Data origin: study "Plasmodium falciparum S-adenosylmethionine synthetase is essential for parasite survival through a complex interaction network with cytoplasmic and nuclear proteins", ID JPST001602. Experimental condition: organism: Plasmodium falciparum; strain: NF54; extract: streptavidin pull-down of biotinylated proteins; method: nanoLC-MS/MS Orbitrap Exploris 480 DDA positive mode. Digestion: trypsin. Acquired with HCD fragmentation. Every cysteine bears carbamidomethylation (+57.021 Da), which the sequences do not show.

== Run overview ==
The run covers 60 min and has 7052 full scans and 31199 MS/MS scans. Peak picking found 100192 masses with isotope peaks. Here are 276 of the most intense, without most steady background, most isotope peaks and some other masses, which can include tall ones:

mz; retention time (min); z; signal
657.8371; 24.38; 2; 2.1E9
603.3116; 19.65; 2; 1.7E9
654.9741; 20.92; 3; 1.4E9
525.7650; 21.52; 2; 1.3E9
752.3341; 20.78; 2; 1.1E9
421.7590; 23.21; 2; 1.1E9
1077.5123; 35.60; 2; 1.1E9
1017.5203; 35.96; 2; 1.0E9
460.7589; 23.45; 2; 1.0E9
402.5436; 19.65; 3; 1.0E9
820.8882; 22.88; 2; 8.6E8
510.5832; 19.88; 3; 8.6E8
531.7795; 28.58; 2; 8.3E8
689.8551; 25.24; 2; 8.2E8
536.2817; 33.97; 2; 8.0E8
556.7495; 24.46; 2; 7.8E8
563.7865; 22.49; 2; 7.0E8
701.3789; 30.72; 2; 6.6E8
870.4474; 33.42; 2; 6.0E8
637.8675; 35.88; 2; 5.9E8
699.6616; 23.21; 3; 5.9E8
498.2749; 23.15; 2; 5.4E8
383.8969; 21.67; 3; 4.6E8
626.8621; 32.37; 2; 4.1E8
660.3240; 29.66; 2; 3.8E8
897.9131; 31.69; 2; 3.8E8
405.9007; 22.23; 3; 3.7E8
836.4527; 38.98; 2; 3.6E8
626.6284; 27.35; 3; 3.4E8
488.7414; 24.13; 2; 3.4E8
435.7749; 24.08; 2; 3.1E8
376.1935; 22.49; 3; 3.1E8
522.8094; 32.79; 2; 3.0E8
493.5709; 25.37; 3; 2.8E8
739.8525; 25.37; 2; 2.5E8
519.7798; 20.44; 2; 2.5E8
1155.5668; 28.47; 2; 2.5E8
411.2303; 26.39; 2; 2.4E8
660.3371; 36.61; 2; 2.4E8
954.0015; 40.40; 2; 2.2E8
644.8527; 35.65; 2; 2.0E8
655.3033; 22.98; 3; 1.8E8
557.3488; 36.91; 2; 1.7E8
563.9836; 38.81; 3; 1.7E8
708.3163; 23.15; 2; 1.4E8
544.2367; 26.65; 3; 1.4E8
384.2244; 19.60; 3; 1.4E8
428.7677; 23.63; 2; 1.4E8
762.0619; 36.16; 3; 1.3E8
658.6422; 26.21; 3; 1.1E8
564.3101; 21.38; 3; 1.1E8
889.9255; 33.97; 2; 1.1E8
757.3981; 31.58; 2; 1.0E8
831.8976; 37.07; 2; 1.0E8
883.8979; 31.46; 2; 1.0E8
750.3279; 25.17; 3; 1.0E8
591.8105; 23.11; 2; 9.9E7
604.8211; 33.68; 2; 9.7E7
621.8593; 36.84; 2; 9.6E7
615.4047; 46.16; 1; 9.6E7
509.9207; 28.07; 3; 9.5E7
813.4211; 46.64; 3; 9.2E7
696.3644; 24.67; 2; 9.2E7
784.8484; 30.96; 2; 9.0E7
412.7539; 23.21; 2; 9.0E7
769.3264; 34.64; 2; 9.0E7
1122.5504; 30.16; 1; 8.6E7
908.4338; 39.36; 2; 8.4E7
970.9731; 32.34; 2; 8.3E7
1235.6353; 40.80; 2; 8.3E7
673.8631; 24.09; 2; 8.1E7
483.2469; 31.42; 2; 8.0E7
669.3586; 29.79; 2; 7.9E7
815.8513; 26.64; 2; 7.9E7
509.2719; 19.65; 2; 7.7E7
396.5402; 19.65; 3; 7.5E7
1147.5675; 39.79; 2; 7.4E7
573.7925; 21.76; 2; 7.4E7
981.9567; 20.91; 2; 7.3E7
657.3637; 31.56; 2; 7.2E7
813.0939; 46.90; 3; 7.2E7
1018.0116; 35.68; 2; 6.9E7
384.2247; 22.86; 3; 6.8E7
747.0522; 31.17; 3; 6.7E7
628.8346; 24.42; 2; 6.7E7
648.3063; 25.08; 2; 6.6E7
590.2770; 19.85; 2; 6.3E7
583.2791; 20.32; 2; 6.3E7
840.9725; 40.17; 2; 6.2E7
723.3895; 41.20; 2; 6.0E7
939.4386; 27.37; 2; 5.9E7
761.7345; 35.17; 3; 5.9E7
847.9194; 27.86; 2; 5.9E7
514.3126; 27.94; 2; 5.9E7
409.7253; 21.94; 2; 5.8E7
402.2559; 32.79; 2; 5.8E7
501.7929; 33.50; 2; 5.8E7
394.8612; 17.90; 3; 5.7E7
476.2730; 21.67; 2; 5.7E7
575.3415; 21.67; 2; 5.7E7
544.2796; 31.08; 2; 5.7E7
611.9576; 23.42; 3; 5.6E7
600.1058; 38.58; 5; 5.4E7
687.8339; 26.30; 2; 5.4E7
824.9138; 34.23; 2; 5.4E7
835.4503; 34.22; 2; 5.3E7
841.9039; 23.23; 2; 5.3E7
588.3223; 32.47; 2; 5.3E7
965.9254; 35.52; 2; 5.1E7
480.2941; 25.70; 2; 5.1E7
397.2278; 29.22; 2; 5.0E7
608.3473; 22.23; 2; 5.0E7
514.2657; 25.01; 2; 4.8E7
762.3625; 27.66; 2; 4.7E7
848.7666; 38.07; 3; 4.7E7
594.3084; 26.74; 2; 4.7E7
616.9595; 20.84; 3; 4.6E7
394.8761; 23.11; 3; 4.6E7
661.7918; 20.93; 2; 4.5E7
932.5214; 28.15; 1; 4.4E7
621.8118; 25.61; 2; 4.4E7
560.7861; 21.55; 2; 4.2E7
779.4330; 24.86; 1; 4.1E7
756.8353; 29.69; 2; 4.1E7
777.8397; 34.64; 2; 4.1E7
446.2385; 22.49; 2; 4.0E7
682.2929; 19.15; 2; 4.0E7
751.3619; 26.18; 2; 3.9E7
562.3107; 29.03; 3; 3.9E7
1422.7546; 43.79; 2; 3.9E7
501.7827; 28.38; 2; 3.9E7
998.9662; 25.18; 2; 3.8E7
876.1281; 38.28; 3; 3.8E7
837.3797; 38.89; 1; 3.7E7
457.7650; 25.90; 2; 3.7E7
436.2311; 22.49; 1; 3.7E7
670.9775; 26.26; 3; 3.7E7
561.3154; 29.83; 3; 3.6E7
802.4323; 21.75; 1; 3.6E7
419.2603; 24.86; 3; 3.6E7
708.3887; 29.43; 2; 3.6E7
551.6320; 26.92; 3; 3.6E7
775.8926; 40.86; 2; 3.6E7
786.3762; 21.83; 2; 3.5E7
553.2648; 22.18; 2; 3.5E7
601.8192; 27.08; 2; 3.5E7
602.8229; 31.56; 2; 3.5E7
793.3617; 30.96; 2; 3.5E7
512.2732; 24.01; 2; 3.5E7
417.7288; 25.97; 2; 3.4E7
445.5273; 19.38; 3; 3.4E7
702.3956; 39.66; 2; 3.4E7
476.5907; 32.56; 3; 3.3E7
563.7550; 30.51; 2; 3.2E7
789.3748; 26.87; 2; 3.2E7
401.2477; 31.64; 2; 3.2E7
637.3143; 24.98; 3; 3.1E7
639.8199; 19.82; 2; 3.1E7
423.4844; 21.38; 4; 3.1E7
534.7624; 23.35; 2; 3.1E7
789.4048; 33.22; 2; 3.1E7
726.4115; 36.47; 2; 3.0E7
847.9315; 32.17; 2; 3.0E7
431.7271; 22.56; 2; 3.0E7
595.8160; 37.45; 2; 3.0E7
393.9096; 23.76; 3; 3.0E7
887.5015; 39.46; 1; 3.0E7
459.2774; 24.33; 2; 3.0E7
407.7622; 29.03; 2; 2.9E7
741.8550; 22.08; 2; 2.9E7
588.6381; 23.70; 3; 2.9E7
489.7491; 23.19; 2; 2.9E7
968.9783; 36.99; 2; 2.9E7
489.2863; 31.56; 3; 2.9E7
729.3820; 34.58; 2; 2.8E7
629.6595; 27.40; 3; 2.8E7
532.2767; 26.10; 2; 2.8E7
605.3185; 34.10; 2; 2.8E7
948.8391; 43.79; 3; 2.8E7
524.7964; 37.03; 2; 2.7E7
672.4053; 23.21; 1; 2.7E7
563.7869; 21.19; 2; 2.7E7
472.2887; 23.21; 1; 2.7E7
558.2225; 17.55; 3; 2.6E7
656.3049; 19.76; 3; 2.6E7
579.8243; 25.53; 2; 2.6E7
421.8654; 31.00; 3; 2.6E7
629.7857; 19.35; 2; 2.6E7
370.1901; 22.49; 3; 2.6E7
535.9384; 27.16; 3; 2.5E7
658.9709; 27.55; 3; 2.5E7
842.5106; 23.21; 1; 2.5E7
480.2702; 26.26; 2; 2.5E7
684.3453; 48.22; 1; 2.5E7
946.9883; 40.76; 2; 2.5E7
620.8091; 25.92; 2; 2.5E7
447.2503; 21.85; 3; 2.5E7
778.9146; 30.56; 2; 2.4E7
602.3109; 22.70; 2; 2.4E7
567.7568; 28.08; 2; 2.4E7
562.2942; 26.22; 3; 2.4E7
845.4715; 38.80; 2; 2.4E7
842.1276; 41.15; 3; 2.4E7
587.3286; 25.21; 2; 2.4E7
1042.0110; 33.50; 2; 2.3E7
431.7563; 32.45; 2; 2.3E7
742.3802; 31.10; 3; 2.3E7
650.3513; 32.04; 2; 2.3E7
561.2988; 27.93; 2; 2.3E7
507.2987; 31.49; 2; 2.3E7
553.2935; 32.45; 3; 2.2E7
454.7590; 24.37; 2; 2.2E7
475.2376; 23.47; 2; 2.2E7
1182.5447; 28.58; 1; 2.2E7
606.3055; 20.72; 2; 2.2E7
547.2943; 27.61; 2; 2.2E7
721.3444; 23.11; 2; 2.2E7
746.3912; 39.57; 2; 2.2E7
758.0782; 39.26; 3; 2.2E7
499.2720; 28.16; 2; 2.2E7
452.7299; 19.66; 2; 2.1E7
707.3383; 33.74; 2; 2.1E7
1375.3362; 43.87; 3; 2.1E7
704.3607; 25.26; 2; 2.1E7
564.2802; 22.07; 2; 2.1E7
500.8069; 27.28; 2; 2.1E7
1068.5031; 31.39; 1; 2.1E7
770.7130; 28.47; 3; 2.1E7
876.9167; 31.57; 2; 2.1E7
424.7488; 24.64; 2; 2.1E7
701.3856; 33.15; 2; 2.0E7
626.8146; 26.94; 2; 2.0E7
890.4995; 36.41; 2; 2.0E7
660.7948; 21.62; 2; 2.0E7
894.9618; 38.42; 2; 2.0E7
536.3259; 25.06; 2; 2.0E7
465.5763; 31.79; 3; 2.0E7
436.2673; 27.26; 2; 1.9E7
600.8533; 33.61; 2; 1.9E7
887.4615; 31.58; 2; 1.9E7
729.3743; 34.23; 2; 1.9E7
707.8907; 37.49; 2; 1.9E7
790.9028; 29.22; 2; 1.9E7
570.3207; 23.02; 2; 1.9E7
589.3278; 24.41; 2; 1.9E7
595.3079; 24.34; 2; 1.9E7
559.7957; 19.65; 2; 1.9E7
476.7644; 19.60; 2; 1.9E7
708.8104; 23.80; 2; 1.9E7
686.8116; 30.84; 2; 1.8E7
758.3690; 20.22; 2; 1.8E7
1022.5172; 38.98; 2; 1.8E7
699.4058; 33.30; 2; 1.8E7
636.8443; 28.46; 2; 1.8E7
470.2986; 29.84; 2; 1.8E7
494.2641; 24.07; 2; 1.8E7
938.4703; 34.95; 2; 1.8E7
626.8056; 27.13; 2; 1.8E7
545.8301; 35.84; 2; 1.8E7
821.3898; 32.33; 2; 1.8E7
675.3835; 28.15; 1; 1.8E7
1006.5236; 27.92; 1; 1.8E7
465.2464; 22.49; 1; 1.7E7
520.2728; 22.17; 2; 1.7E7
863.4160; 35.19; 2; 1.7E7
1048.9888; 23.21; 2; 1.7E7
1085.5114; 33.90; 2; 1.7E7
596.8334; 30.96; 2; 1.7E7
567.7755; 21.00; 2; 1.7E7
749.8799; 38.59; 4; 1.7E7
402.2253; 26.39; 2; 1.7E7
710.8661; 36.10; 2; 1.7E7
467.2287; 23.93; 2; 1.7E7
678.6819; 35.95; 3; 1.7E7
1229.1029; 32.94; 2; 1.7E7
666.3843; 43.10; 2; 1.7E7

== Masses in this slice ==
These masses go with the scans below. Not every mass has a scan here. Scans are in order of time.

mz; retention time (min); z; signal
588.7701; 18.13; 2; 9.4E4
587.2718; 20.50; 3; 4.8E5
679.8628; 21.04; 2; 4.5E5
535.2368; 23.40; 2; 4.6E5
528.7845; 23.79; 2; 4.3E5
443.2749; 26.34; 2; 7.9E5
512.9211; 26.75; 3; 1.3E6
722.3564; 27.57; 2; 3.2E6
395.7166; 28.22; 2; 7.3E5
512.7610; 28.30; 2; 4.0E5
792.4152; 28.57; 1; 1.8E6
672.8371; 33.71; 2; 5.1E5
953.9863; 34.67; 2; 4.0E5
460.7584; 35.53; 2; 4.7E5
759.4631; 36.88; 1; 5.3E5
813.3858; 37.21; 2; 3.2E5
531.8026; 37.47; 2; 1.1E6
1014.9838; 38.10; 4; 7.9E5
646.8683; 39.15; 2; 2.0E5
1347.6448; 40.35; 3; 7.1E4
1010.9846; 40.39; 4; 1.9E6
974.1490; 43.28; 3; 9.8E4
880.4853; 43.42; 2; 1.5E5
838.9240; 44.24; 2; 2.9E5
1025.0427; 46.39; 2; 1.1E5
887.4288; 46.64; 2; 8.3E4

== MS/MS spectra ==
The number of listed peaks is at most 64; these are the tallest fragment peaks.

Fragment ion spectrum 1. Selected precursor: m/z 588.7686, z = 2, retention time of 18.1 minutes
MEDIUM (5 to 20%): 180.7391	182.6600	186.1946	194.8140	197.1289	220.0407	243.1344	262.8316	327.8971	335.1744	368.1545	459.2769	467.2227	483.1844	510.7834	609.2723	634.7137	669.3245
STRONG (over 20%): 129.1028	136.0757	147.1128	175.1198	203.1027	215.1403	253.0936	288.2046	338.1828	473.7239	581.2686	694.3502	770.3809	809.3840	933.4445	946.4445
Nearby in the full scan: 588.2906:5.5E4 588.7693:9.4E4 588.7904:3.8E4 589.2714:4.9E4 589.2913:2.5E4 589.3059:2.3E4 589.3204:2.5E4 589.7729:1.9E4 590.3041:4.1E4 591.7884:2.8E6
Call: TEHDINEYR, secure
Matched peaks: {"136.0757": "imm(Y)", "175.1198": "y1", "203.1027": "a2", "253.0936": "int(HD)", "338.1828": "y2", "368.1545": "b3", "467.2227": "y3", "473.7239": "y7^2", "483.1844": "b4", "581.2686": "y4", "694.3502": "y5", "809.3840": "y6", "946.4445": "y7"}

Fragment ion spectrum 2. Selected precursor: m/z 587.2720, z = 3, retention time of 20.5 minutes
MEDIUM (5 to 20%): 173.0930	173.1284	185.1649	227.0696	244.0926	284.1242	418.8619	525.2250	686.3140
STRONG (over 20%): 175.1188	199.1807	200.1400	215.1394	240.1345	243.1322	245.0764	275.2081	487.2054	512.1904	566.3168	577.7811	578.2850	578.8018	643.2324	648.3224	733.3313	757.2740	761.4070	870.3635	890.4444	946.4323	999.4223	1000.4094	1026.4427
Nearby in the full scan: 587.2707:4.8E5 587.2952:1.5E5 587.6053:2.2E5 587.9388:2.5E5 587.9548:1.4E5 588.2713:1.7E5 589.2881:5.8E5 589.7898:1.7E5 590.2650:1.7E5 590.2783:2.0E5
Call: MNHEMNIELDEEKK, secure
Matched peaks: {"215.1394": "int(IE-CO)", "243.1322": "int(IE)", "245.0764": "int(DE)", "275.2081": "y2", "487.2054": "int(ELDE)", "512.1904": "b4", "643.2324": "b5", "648.3224": "y5", "757.2740": "b6", "761.4070": "y6", "870.3635": "b7", "890.4444": "y7"}

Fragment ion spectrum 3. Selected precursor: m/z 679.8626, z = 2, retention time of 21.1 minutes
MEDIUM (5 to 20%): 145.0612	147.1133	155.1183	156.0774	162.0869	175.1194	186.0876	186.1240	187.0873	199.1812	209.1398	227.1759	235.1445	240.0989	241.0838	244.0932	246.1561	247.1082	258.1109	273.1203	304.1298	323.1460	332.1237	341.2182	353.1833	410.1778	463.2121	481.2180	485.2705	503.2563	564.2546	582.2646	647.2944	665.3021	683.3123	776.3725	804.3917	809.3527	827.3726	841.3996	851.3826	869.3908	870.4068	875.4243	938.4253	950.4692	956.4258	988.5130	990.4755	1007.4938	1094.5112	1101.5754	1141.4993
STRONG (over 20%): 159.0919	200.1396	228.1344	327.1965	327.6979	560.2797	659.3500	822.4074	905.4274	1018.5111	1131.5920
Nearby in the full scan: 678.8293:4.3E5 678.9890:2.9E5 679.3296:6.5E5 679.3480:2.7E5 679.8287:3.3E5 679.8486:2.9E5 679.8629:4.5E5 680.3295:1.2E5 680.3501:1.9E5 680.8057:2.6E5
Call: NILLEEENEKK, secure
Matched peaks: {"147.1133": "y1", "200.1396": "a2", "228.1344": "b2", "341.2182": "b3", "776.3725": "y6", "905.4274": "y7", "1018.5111": "y8", "1131.5920": "y9"}

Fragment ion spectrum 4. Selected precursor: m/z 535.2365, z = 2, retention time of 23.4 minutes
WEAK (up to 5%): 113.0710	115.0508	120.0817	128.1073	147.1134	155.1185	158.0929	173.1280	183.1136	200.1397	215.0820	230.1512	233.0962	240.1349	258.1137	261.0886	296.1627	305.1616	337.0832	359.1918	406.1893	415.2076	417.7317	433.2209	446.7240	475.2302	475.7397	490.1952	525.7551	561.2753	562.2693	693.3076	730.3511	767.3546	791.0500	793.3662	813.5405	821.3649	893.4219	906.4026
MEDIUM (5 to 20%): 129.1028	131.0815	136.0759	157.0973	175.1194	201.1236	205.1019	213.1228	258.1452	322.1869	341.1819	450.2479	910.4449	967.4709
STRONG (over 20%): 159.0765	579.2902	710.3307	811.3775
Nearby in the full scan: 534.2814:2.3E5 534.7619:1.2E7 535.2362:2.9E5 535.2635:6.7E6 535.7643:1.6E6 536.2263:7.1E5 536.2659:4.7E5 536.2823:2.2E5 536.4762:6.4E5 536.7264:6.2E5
Call: no reliable match
A peptide near this m/z would explain some peaks: TGVTMEQFR/2 at m/z 534.76, with b2 159.0765, y1 175.1194, b3 258.1452, y2 322.1869, b4 359.1918, y3 450.2479, y4 579.2902, y5 710.3307, y6 811.3775, y7 910.4449, y8 967.4709

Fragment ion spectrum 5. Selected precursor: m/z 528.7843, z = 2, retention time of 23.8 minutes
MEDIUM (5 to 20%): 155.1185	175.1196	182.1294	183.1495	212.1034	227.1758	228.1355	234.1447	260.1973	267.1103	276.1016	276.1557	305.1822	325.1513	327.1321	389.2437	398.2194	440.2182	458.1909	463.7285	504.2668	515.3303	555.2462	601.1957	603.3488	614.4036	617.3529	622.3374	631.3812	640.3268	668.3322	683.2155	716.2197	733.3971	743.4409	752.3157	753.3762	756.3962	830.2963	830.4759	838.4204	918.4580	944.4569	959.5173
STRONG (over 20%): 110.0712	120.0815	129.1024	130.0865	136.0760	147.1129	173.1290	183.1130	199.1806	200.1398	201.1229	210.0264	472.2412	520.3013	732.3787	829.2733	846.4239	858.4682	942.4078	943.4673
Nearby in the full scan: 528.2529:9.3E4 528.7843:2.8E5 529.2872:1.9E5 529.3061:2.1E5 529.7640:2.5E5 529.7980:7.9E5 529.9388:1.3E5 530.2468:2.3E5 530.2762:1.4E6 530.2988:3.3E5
Call: IPNDIDLEK, secure
Matched peaks: {"129.1024": "y1-H2O", "130.0865": "y1-NH3", "147.1129": "y1", "183.1495": "a2", "276.1557": "y2", "327.1321": "int(PND)", "389.2437": "y3", "440.2182": "b4", "458.1909": "int(NDID)", "463.7285": "y8-NH3^2", "472.2412": "y8^2", "504.2668": "y4", "555.2462": "int(PNDID)", "617.3529": "y5", "640.3268": "a6", "668.3322": "b6", "732.3787": "y6", "846.4239": "y7", "943.4673": "y8"}

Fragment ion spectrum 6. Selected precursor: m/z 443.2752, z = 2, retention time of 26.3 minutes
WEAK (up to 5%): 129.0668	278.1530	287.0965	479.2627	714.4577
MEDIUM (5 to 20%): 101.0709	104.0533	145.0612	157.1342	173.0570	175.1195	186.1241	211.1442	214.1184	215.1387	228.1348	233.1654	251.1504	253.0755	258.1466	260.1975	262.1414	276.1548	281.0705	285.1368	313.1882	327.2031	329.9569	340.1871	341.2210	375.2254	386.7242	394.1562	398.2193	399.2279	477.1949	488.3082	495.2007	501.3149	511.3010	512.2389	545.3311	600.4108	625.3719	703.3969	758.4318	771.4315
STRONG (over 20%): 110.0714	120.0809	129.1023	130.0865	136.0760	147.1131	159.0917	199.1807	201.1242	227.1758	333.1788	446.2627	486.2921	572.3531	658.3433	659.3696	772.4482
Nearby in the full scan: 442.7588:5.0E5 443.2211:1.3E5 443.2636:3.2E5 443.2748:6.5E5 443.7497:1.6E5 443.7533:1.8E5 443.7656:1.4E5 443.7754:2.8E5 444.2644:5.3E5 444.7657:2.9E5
Call: LLNVIGEK, secure
Matched peaks: {"129.1023": "y1-H2O", "130.0865": "y1-NH3", "147.1131": "y1", "199.1807": "a2", "227.1758": "b2", "258.1466": "y2-H2O", "276.1548": "y2", "327.2031": "int(LNV)", "333.1788": "y3", "341.2210": "b3", "386.7242": "y7^2", "446.2627": "y4", "545.3311": "y5", "659.3696": "y6", "772.4482": "y7"}
Probable second peptide in the scan: LLGDPLEK/2 at m/z 442.76, with b4 399.2279, y4 486.2921, y6 658.3433, y7 771.4315

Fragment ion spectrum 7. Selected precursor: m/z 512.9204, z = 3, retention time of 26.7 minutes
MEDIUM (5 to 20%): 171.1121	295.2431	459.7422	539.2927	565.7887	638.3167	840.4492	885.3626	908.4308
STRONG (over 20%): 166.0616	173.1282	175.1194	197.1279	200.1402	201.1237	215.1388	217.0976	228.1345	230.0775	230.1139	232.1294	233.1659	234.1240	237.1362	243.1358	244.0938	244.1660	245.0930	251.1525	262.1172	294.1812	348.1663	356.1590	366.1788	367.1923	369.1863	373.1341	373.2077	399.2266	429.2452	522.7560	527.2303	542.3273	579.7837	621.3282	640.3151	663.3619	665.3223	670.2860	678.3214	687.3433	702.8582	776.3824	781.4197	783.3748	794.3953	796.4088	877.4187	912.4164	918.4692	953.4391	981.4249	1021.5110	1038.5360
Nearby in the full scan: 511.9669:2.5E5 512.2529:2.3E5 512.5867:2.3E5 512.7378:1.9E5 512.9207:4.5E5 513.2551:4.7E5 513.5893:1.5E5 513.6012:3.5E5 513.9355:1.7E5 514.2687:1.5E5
Call: FNEEVHELGLHVN, secure
Matched peaks: {"232.1294": "y2", "234.1240": "a2", "245.0930": "b2-NH3", "262.1172": "b2", "369.1863": "y3", "459.7422": "y8^2", "539.2927": "y5", "638.3167": "y11^2", "702.8582": "b12^2", "781.4197": "y7", "885.3626": "b7", "918.4692": "y8", "981.4249": "b8-NH3"}

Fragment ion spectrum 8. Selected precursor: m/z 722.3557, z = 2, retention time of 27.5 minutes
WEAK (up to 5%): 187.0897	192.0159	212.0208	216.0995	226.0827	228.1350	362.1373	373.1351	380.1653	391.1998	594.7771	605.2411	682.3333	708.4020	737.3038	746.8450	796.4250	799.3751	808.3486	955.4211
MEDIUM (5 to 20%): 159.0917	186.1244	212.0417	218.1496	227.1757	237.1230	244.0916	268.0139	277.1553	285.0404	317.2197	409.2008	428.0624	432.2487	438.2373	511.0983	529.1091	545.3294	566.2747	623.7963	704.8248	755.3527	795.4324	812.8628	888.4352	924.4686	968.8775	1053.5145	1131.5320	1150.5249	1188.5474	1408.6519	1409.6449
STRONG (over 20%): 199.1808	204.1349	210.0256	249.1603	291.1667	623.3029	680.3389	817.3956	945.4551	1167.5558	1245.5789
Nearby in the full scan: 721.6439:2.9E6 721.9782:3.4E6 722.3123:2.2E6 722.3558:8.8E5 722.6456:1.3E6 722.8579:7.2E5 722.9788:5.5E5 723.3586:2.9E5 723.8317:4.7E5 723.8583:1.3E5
Call: YINEESYLDVAK, secure
Matched peaks: {"218.1496": "y2", "249.1603": "a2", "277.1553": "b2", "317.2197": "y3", "373.1351": "int(NEE)", "391.1998": "b3", "432.2487": "y4", "545.3294": "y5", "708.4020": "y6", "795.4324": "y7", "924.4686": "y8", "1053.5145": "y9", "1150.5249": "y10-NH3", "1167.5558": "y10"}

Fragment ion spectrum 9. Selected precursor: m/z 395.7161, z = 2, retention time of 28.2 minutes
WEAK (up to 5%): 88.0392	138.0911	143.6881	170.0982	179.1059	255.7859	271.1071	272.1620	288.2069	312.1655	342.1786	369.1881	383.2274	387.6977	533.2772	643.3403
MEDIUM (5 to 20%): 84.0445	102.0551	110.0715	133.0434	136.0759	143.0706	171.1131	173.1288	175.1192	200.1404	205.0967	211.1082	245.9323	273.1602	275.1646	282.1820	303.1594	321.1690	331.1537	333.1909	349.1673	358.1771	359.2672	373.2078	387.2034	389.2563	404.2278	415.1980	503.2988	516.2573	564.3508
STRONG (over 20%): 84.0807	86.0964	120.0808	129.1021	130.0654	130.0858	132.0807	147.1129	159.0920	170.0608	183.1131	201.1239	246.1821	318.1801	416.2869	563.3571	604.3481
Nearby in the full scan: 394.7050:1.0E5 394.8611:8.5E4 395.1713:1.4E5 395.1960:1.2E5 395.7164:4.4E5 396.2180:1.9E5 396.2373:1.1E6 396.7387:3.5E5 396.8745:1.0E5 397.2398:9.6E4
Call: none found

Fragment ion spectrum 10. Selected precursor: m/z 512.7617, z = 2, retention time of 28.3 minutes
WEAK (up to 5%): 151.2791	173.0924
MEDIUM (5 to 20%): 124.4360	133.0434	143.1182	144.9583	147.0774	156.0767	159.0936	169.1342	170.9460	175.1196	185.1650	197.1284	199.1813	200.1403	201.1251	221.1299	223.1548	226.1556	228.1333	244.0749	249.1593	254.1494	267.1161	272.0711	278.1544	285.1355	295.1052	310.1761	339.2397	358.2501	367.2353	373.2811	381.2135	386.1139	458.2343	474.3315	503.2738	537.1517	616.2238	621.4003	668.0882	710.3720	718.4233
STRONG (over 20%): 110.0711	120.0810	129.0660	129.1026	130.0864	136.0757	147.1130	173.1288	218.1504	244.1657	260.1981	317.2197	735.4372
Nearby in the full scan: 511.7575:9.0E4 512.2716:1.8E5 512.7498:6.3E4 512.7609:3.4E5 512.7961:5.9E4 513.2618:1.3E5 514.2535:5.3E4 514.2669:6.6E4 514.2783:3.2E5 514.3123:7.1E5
Call: ECNFTLLK, secure
Matched peaks: {"120.0810": "imm(F)", "129.1026": "y1-H2O", "130.0864": "y1-NH3", "133.0434": "imm(C(cam))", "147.1130": "y1", "260.1981": "y2", "272.0711": "b2-H2O", "373.2811": "y3", "386.1139": "b3-H2O", "474.3315": "y4", "621.4003": "y5", "718.4233": "y6-NH3", "735.4372": "y6"}

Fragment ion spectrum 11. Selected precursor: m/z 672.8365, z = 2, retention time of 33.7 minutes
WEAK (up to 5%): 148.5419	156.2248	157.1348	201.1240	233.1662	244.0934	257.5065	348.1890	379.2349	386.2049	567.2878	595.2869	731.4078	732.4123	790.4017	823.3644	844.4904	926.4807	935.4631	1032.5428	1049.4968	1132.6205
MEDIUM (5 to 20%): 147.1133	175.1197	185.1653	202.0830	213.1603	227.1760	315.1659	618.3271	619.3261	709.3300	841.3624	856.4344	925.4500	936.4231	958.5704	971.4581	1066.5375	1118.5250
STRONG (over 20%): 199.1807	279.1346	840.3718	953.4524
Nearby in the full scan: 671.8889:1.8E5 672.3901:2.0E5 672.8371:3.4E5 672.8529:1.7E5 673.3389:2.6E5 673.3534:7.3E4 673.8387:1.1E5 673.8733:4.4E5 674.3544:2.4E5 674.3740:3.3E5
Call: NLETHNMLIPY, secure
Matched peaks: {"199.1807": "int(LI-CO)", "227.1760": "int(LI)", "279.1346": "y2", "567.2878": "a5", "595.2869": "b5", "709.3300": "b6", "840.3718": "b7", "936.4231": "b8-NH3", "953.4524": "b8", "971.4581": "y8-NH3", "1066.5375": "b9"}

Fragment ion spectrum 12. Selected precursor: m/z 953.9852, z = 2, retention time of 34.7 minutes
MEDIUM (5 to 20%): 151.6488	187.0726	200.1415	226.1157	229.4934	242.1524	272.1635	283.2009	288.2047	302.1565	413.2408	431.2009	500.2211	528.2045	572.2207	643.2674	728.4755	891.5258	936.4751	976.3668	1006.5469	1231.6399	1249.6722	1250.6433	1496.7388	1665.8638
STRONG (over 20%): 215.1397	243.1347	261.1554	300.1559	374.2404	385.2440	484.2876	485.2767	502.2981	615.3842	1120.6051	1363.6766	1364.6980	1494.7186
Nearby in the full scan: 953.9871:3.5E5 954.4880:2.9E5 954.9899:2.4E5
Call: LEGIMNENDYLIQINK, secure
Matched peaks: {"187.0726": "int(EG)", "215.1397": "a2", "242.1524": "int(IQ)", "243.1347": "b2", "261.1554": "y2", "272.1635": "a3", "300.1559": "b3", "302.1565": "int(GIM)", "374.2404": "y3", "385.2440": "a4", "413.2408": "b4", "484.2876": "y4-H2O", "485.2767": "y4-NH3", "502.2981": "y4", "615.3842": "y5", "728.4755": "y6", "891.5258": "y7", "1006.5469": "y8", "1120.6051": "y9", "1231.6399": "y10-H2O", "1363.6766": "y11", "1494.7186": "y12"}

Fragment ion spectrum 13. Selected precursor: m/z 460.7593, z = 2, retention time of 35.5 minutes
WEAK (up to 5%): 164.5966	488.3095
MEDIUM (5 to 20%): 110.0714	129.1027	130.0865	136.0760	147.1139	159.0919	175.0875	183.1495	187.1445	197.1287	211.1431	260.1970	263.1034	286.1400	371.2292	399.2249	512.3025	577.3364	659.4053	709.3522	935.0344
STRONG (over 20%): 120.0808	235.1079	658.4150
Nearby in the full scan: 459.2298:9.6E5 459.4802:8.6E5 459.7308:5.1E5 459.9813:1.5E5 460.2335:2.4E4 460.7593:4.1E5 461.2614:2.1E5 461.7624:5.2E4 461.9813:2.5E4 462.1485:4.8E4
Call: DFGLDIIK, probable
Matched peaks: {"120.0808": "imm(F)", "129.1027": "y1-H2O", "130.0865": "y1-NH3", "147.1139": "y1", "235.1079": "a2", "260.1970": "y2", "263.1034": "b2", "286.1400": "int(GLD)", "399.2249": "int(GLDI)", "488.3095": "y4", "658.4150": "y6"}

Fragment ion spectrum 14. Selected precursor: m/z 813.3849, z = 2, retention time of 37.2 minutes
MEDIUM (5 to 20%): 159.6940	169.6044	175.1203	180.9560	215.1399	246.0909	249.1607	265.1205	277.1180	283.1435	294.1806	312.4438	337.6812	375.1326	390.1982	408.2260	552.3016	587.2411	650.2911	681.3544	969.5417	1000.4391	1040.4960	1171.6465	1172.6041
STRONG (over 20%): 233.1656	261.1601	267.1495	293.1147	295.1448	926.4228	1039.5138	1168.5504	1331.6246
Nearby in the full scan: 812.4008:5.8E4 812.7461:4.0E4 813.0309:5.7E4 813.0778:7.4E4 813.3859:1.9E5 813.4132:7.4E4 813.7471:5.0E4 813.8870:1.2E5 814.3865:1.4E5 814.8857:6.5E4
Call: FFYELNMEYIEK, secure
Matched peaks: {"246.0909": "int(NM)", "265.1205": "int(YE-CO)", "267.1495": "a2", "293.1147": "int(YE)", "295.1448": "b2", "375.1326": "int(NME)", "552.3016": "y4", "587.2411": "b4", "681.3544": "y5", "926.4228": "y7", "1039.5138": "y8", "1168.5504": "y9", "1331.6246": "y10"}

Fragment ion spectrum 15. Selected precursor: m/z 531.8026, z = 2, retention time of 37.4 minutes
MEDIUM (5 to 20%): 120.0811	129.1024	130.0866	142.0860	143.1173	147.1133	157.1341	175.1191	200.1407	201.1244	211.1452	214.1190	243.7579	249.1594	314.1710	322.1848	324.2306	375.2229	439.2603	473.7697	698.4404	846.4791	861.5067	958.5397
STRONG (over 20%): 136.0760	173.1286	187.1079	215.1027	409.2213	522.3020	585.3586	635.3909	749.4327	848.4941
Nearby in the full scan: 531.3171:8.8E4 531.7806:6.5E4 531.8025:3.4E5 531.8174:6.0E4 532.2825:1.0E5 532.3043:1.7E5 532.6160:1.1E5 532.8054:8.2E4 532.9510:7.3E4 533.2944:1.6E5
Call: DVVNLLSFR, secure
Matched peaks: {"120.0811": "imm(F)", "173.1286": "int(LS-CO)", "175.1191": "y1", "187.1079": "a2", "201.1244": "int(LS)", "214.1190": "int(VN)", "215.1027": "b2", "314.1710": "b3", "322.1848": "y2", "375.2229": "y6^2", "409.2213": "y3", "522.3020": "y4", "635.3909": "y5", "749.4327": "y6", "848.4941": "y7"}

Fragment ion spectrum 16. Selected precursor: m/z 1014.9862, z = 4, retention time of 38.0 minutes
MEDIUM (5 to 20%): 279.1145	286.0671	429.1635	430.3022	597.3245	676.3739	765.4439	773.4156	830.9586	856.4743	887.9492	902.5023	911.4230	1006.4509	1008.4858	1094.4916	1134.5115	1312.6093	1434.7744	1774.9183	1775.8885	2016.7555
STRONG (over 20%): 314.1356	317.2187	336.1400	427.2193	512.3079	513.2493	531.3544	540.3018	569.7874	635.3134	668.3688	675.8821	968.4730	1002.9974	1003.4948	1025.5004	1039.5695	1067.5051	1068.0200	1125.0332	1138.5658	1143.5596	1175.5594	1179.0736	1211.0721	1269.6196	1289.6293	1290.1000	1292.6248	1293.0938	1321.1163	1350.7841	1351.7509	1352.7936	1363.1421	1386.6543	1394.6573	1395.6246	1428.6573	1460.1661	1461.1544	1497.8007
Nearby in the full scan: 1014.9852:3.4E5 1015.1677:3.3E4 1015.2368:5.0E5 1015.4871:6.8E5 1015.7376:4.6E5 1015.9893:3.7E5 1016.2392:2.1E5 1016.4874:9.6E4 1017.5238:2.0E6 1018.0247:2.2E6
Call: SPELIGAGDQGIMFGYATDETENYM(ox)PLTHHYATLLGK, probable
Matched peaks: {"279.1145": "int(MF)", "314.1356": "b3", "317.2187": "y3", "336.1400": "int(MFG)", "427.2193": "b4", "430.3022": "y4", "512.3079": "a5", "531.3544": "y5", "540.3018": "b5", "597.3245": "b6", "635.3134": "y16^3", "668.3688": "b7", "675.8821": "y12^2", "765.4439": "y7", "887.9492": "y15^2", "902.5023": "y8", "968.4730": "b10", "1002.9974": "y17^2", "1003.4948": "y17^2 M+1", "1025.5004": "b11", "1039.5695": "y9", "1067.5051": "y18^2", "1125.0332": "y19^2", "1138.5658": "b12", "1143.5596": "y20-CH4SO^2", "1175.5594": "y20^2", "1179.0736": "y21-CH4SO^2", "1211.0721": "y21^2", "1269.6196": "b13", "1292.6248": "y22^2", "1312.6093": "y23-NH3^2", "1321.1163": "y23^2", "1394.6573": "y24^2", "1460.1661": "y25^2", "1497.8007": "y13", "1774.9183": "y15"}

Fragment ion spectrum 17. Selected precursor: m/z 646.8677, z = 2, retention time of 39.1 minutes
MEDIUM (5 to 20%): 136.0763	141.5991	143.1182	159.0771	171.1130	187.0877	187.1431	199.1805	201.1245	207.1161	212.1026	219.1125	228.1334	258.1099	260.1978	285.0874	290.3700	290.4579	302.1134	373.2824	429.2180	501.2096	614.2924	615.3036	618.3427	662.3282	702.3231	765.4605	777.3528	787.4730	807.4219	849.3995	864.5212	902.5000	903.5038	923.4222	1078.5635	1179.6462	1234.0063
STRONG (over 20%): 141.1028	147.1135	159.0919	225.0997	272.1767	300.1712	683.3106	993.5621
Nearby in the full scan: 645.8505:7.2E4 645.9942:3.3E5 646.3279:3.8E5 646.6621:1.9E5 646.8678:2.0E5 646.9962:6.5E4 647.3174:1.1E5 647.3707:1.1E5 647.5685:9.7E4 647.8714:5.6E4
Call: IWEVSTGFLLK, secure
Matched peaks: {"147.1135": "y1", "159.0919": "imm(W)", "260.1978": "y2", "272.1767": "a2", "300.1712": "b2", "373.2824": "y3", "429.2180": "b3", "765.4605": "y7", "864.5212": "y8", "993.5621": "y9", "1179.6462": "y10"}
Probable second peptide in the scan: HSFEISFWDSNVNLIK/3 at m/z 645.99, with b2 225.0997, b4 501.2096, b5 614.2924, y7 787.4730, y8 902.5000

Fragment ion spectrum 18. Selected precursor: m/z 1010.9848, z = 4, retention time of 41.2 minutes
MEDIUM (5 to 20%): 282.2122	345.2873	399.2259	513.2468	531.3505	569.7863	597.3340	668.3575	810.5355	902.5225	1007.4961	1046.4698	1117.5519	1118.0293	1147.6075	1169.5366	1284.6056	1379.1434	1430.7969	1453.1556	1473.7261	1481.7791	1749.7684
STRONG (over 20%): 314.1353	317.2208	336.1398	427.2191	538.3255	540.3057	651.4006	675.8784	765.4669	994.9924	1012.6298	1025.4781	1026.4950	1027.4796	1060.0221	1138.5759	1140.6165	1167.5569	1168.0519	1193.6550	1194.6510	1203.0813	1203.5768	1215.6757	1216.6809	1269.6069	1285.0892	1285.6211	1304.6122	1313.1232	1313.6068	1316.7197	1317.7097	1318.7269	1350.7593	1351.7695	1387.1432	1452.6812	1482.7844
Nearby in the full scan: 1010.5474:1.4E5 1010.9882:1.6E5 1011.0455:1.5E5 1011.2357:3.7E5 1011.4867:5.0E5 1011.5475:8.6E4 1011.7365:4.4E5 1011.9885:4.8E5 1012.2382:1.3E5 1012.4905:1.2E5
Compared with scan 16, this peptide measures about 16.01 Da lighter. Recurring here: scan 16's b7, b11, b12, b13, y3, y5, y8 and y12^2. Moved by the same mass, divided by the ion's charge: scan 16's y13 to 1481.7791, y17^2 to 994.9924, y20^2 to 1167.5569, y21^2 to 1203.0813, y22^2 to 1284.6056.
Call: SPELIGAGDQGIMFGYATDETENYMPLTHHYATLLGK, secure
Matched peaks: {"314.1353": "b3", "317.2208": "y3", "336.1398": "int(MFG)", "399.2259": "a4", "427.2191": "b4", "531.3505": "y5", "540.3057": "b5", "597.3340": "b6", "668.3575": "b7", "675.8784": "y12^2", "902.5225": "y8", "994.9924": "y17^2", "1007.4961": "b11-H2O", "1025.4781": "b11", "1138.5759": "b12", "1140.6165": "y10", "1167.5569": "y20^2", "1168.0519": "y20^2 M+1", "1203.0813": "y21^2", "1203.5768": "y21^2 M+1", "1269.6069": "b13", "1284.6056": "y22^2", "1304.6122": "y23-NH3^2", "1313.1232": "y23^2", "1350.7593": "y12", "1351.7695": "y12 M+1", "1473.7261": "b15", "1481.7791": "y13", "1482.7844": "y13 M+1"}

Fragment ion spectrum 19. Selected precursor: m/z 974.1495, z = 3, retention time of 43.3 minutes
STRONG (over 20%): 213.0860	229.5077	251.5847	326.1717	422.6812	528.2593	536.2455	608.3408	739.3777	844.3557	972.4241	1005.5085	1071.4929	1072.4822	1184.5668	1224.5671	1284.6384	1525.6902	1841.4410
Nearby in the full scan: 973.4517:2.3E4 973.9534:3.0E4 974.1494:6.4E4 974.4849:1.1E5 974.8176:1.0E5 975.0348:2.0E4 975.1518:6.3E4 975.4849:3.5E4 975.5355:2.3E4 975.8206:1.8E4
Call: HYNISNDQVLVIGDAENDIAMLSNFK, probable
Matched peaks: {"422.6812": "b7^2", "528.2593": "b4", "536.2455": "b9^2", "608.3408": "y5", "739.3777": "y6", "844.3557": "b7", "972.4241": "b8", "1071.4929": "b9", "1184.5668": "b10"}

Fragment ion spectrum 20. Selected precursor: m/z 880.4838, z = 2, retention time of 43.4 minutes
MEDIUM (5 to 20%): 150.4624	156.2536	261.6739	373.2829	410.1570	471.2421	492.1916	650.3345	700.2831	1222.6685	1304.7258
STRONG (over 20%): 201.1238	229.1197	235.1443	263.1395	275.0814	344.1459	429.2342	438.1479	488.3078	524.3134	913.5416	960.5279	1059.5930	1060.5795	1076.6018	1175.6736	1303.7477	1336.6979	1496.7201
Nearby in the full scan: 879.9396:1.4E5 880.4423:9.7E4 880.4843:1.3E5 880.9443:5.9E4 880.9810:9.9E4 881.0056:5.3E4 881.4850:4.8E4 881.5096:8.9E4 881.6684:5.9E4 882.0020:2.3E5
Call: VEDIQVYYLLTLYK, secure
Matched peaks: {"201.1238": "a2", "229.1197": "b2", "235.1443": "int(VY-CO)", "263.1395": "int(VY)", "344.1459": "b3", "524.3134": "y4", "913.5416": "y7", "1059.5930": "y8-NH3", "1076.6018": "y8", "1175.6736": "y9", "1303.7477": "y10"}

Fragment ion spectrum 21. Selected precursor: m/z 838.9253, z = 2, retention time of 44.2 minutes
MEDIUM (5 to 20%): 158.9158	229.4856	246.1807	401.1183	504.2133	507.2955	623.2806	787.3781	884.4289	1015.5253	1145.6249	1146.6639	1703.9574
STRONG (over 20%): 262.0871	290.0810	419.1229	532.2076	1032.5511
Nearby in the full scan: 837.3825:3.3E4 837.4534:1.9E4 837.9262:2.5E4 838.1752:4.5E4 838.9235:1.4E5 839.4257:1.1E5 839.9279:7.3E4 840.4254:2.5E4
Call: CEEIIPEWLNFVK, secure
Matched peaks: {"246.1807": "y2", "262.0871": "a2", "290.0810": "b2", "419.1229": "b3", "504.2133": "a4", "507.2955": "y4", "532.2076": "b4", "787.3781": "int(PEWLNF)", "1015.5253": "y8-NH3", "1032.5511": "y8", "1145.6249": "y9"}

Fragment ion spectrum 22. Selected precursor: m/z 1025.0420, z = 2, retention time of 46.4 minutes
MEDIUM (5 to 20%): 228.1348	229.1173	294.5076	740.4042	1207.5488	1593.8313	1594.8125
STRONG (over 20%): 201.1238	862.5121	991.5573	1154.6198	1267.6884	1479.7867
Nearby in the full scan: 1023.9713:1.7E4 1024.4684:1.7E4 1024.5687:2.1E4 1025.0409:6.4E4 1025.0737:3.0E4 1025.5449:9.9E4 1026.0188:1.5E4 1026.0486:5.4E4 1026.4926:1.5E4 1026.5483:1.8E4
Call: DILNNPDIYESFNLLIR, probable
Matched peaks: {"201.1238": "a2", "228.1348": "int(LN)", "229.1173": "b2", "740.4042": "y12^2", "862.5121": "y7", "991.5573": "y8", "1154.6198": "y9", "1267.6884": "y10", "1479.7867": "y12", "1593.8313": "y13"}

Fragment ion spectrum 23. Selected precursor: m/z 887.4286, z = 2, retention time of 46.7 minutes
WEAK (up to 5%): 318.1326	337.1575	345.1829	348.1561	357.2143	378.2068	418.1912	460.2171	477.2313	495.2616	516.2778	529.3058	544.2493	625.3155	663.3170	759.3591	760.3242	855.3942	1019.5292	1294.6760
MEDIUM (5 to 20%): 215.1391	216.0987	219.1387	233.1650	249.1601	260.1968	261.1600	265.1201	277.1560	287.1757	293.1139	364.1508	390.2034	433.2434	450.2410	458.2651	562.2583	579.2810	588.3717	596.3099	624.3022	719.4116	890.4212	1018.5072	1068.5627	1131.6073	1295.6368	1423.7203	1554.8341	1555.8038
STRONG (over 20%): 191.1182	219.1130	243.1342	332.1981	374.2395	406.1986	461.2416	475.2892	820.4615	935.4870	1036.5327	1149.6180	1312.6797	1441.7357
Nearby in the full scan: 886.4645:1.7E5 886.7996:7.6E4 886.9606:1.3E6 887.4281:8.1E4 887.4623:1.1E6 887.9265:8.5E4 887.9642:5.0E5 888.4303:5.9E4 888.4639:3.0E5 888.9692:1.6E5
Call: no confident match
A peptide near this m/z would explain some peaks: AFLEYLTDTMLTNLK/2 at m/z 886.97, with b2 219.1130, y2 260.1968, b3 332.1981, y3 374.2395, b4 461.2416, y4 475.2892, y5 588.3717, b5 624.3022, y6 719.4116, y7 820.4615, y8 935.4870, y9 1036.5327, y10 1149.6180, y11 1312.6797

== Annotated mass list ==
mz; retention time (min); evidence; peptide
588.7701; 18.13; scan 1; TEHDINEYR
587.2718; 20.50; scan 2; MNHEMNIELDEEKK
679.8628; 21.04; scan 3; NILLEEENEKK
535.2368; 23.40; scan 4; no label
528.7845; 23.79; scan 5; IPNDIDLEK
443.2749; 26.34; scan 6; LLNVIGEK
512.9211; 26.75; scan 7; FNEEVHELGLHVN
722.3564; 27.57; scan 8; YINEESYLDVAK
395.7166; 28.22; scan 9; no label
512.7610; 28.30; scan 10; ECNFTLLK
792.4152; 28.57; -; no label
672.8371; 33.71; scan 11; NLETHNMLIPY
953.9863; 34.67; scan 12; LEGIMNENDYLIQINK
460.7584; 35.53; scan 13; DFGLDIIK
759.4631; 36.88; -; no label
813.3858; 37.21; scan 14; FFYELNMEYIEK
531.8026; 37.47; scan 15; DVVNLLSFR
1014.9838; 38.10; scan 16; SPELIGAGDQGIMFGYATDETENYM(ox)PLTHHYATLLGK
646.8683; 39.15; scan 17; IWEVSTGFLLK
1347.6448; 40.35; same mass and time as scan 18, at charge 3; SPELIGAGDQGIMFGYATDETENYMPLTHHYATLLGK
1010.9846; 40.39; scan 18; SPELIGAGDQGIMFGYATDETENYMPLTHHYATLLGK
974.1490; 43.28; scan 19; HYNISNDQVLVIGDAENDIAMLSNFK
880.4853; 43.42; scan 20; VEDIQVYYLLTLYK
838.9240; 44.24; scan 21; CEEIIPEWLNFVK
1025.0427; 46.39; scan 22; DILNNPDIYESFNLLIR
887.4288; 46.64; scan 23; no label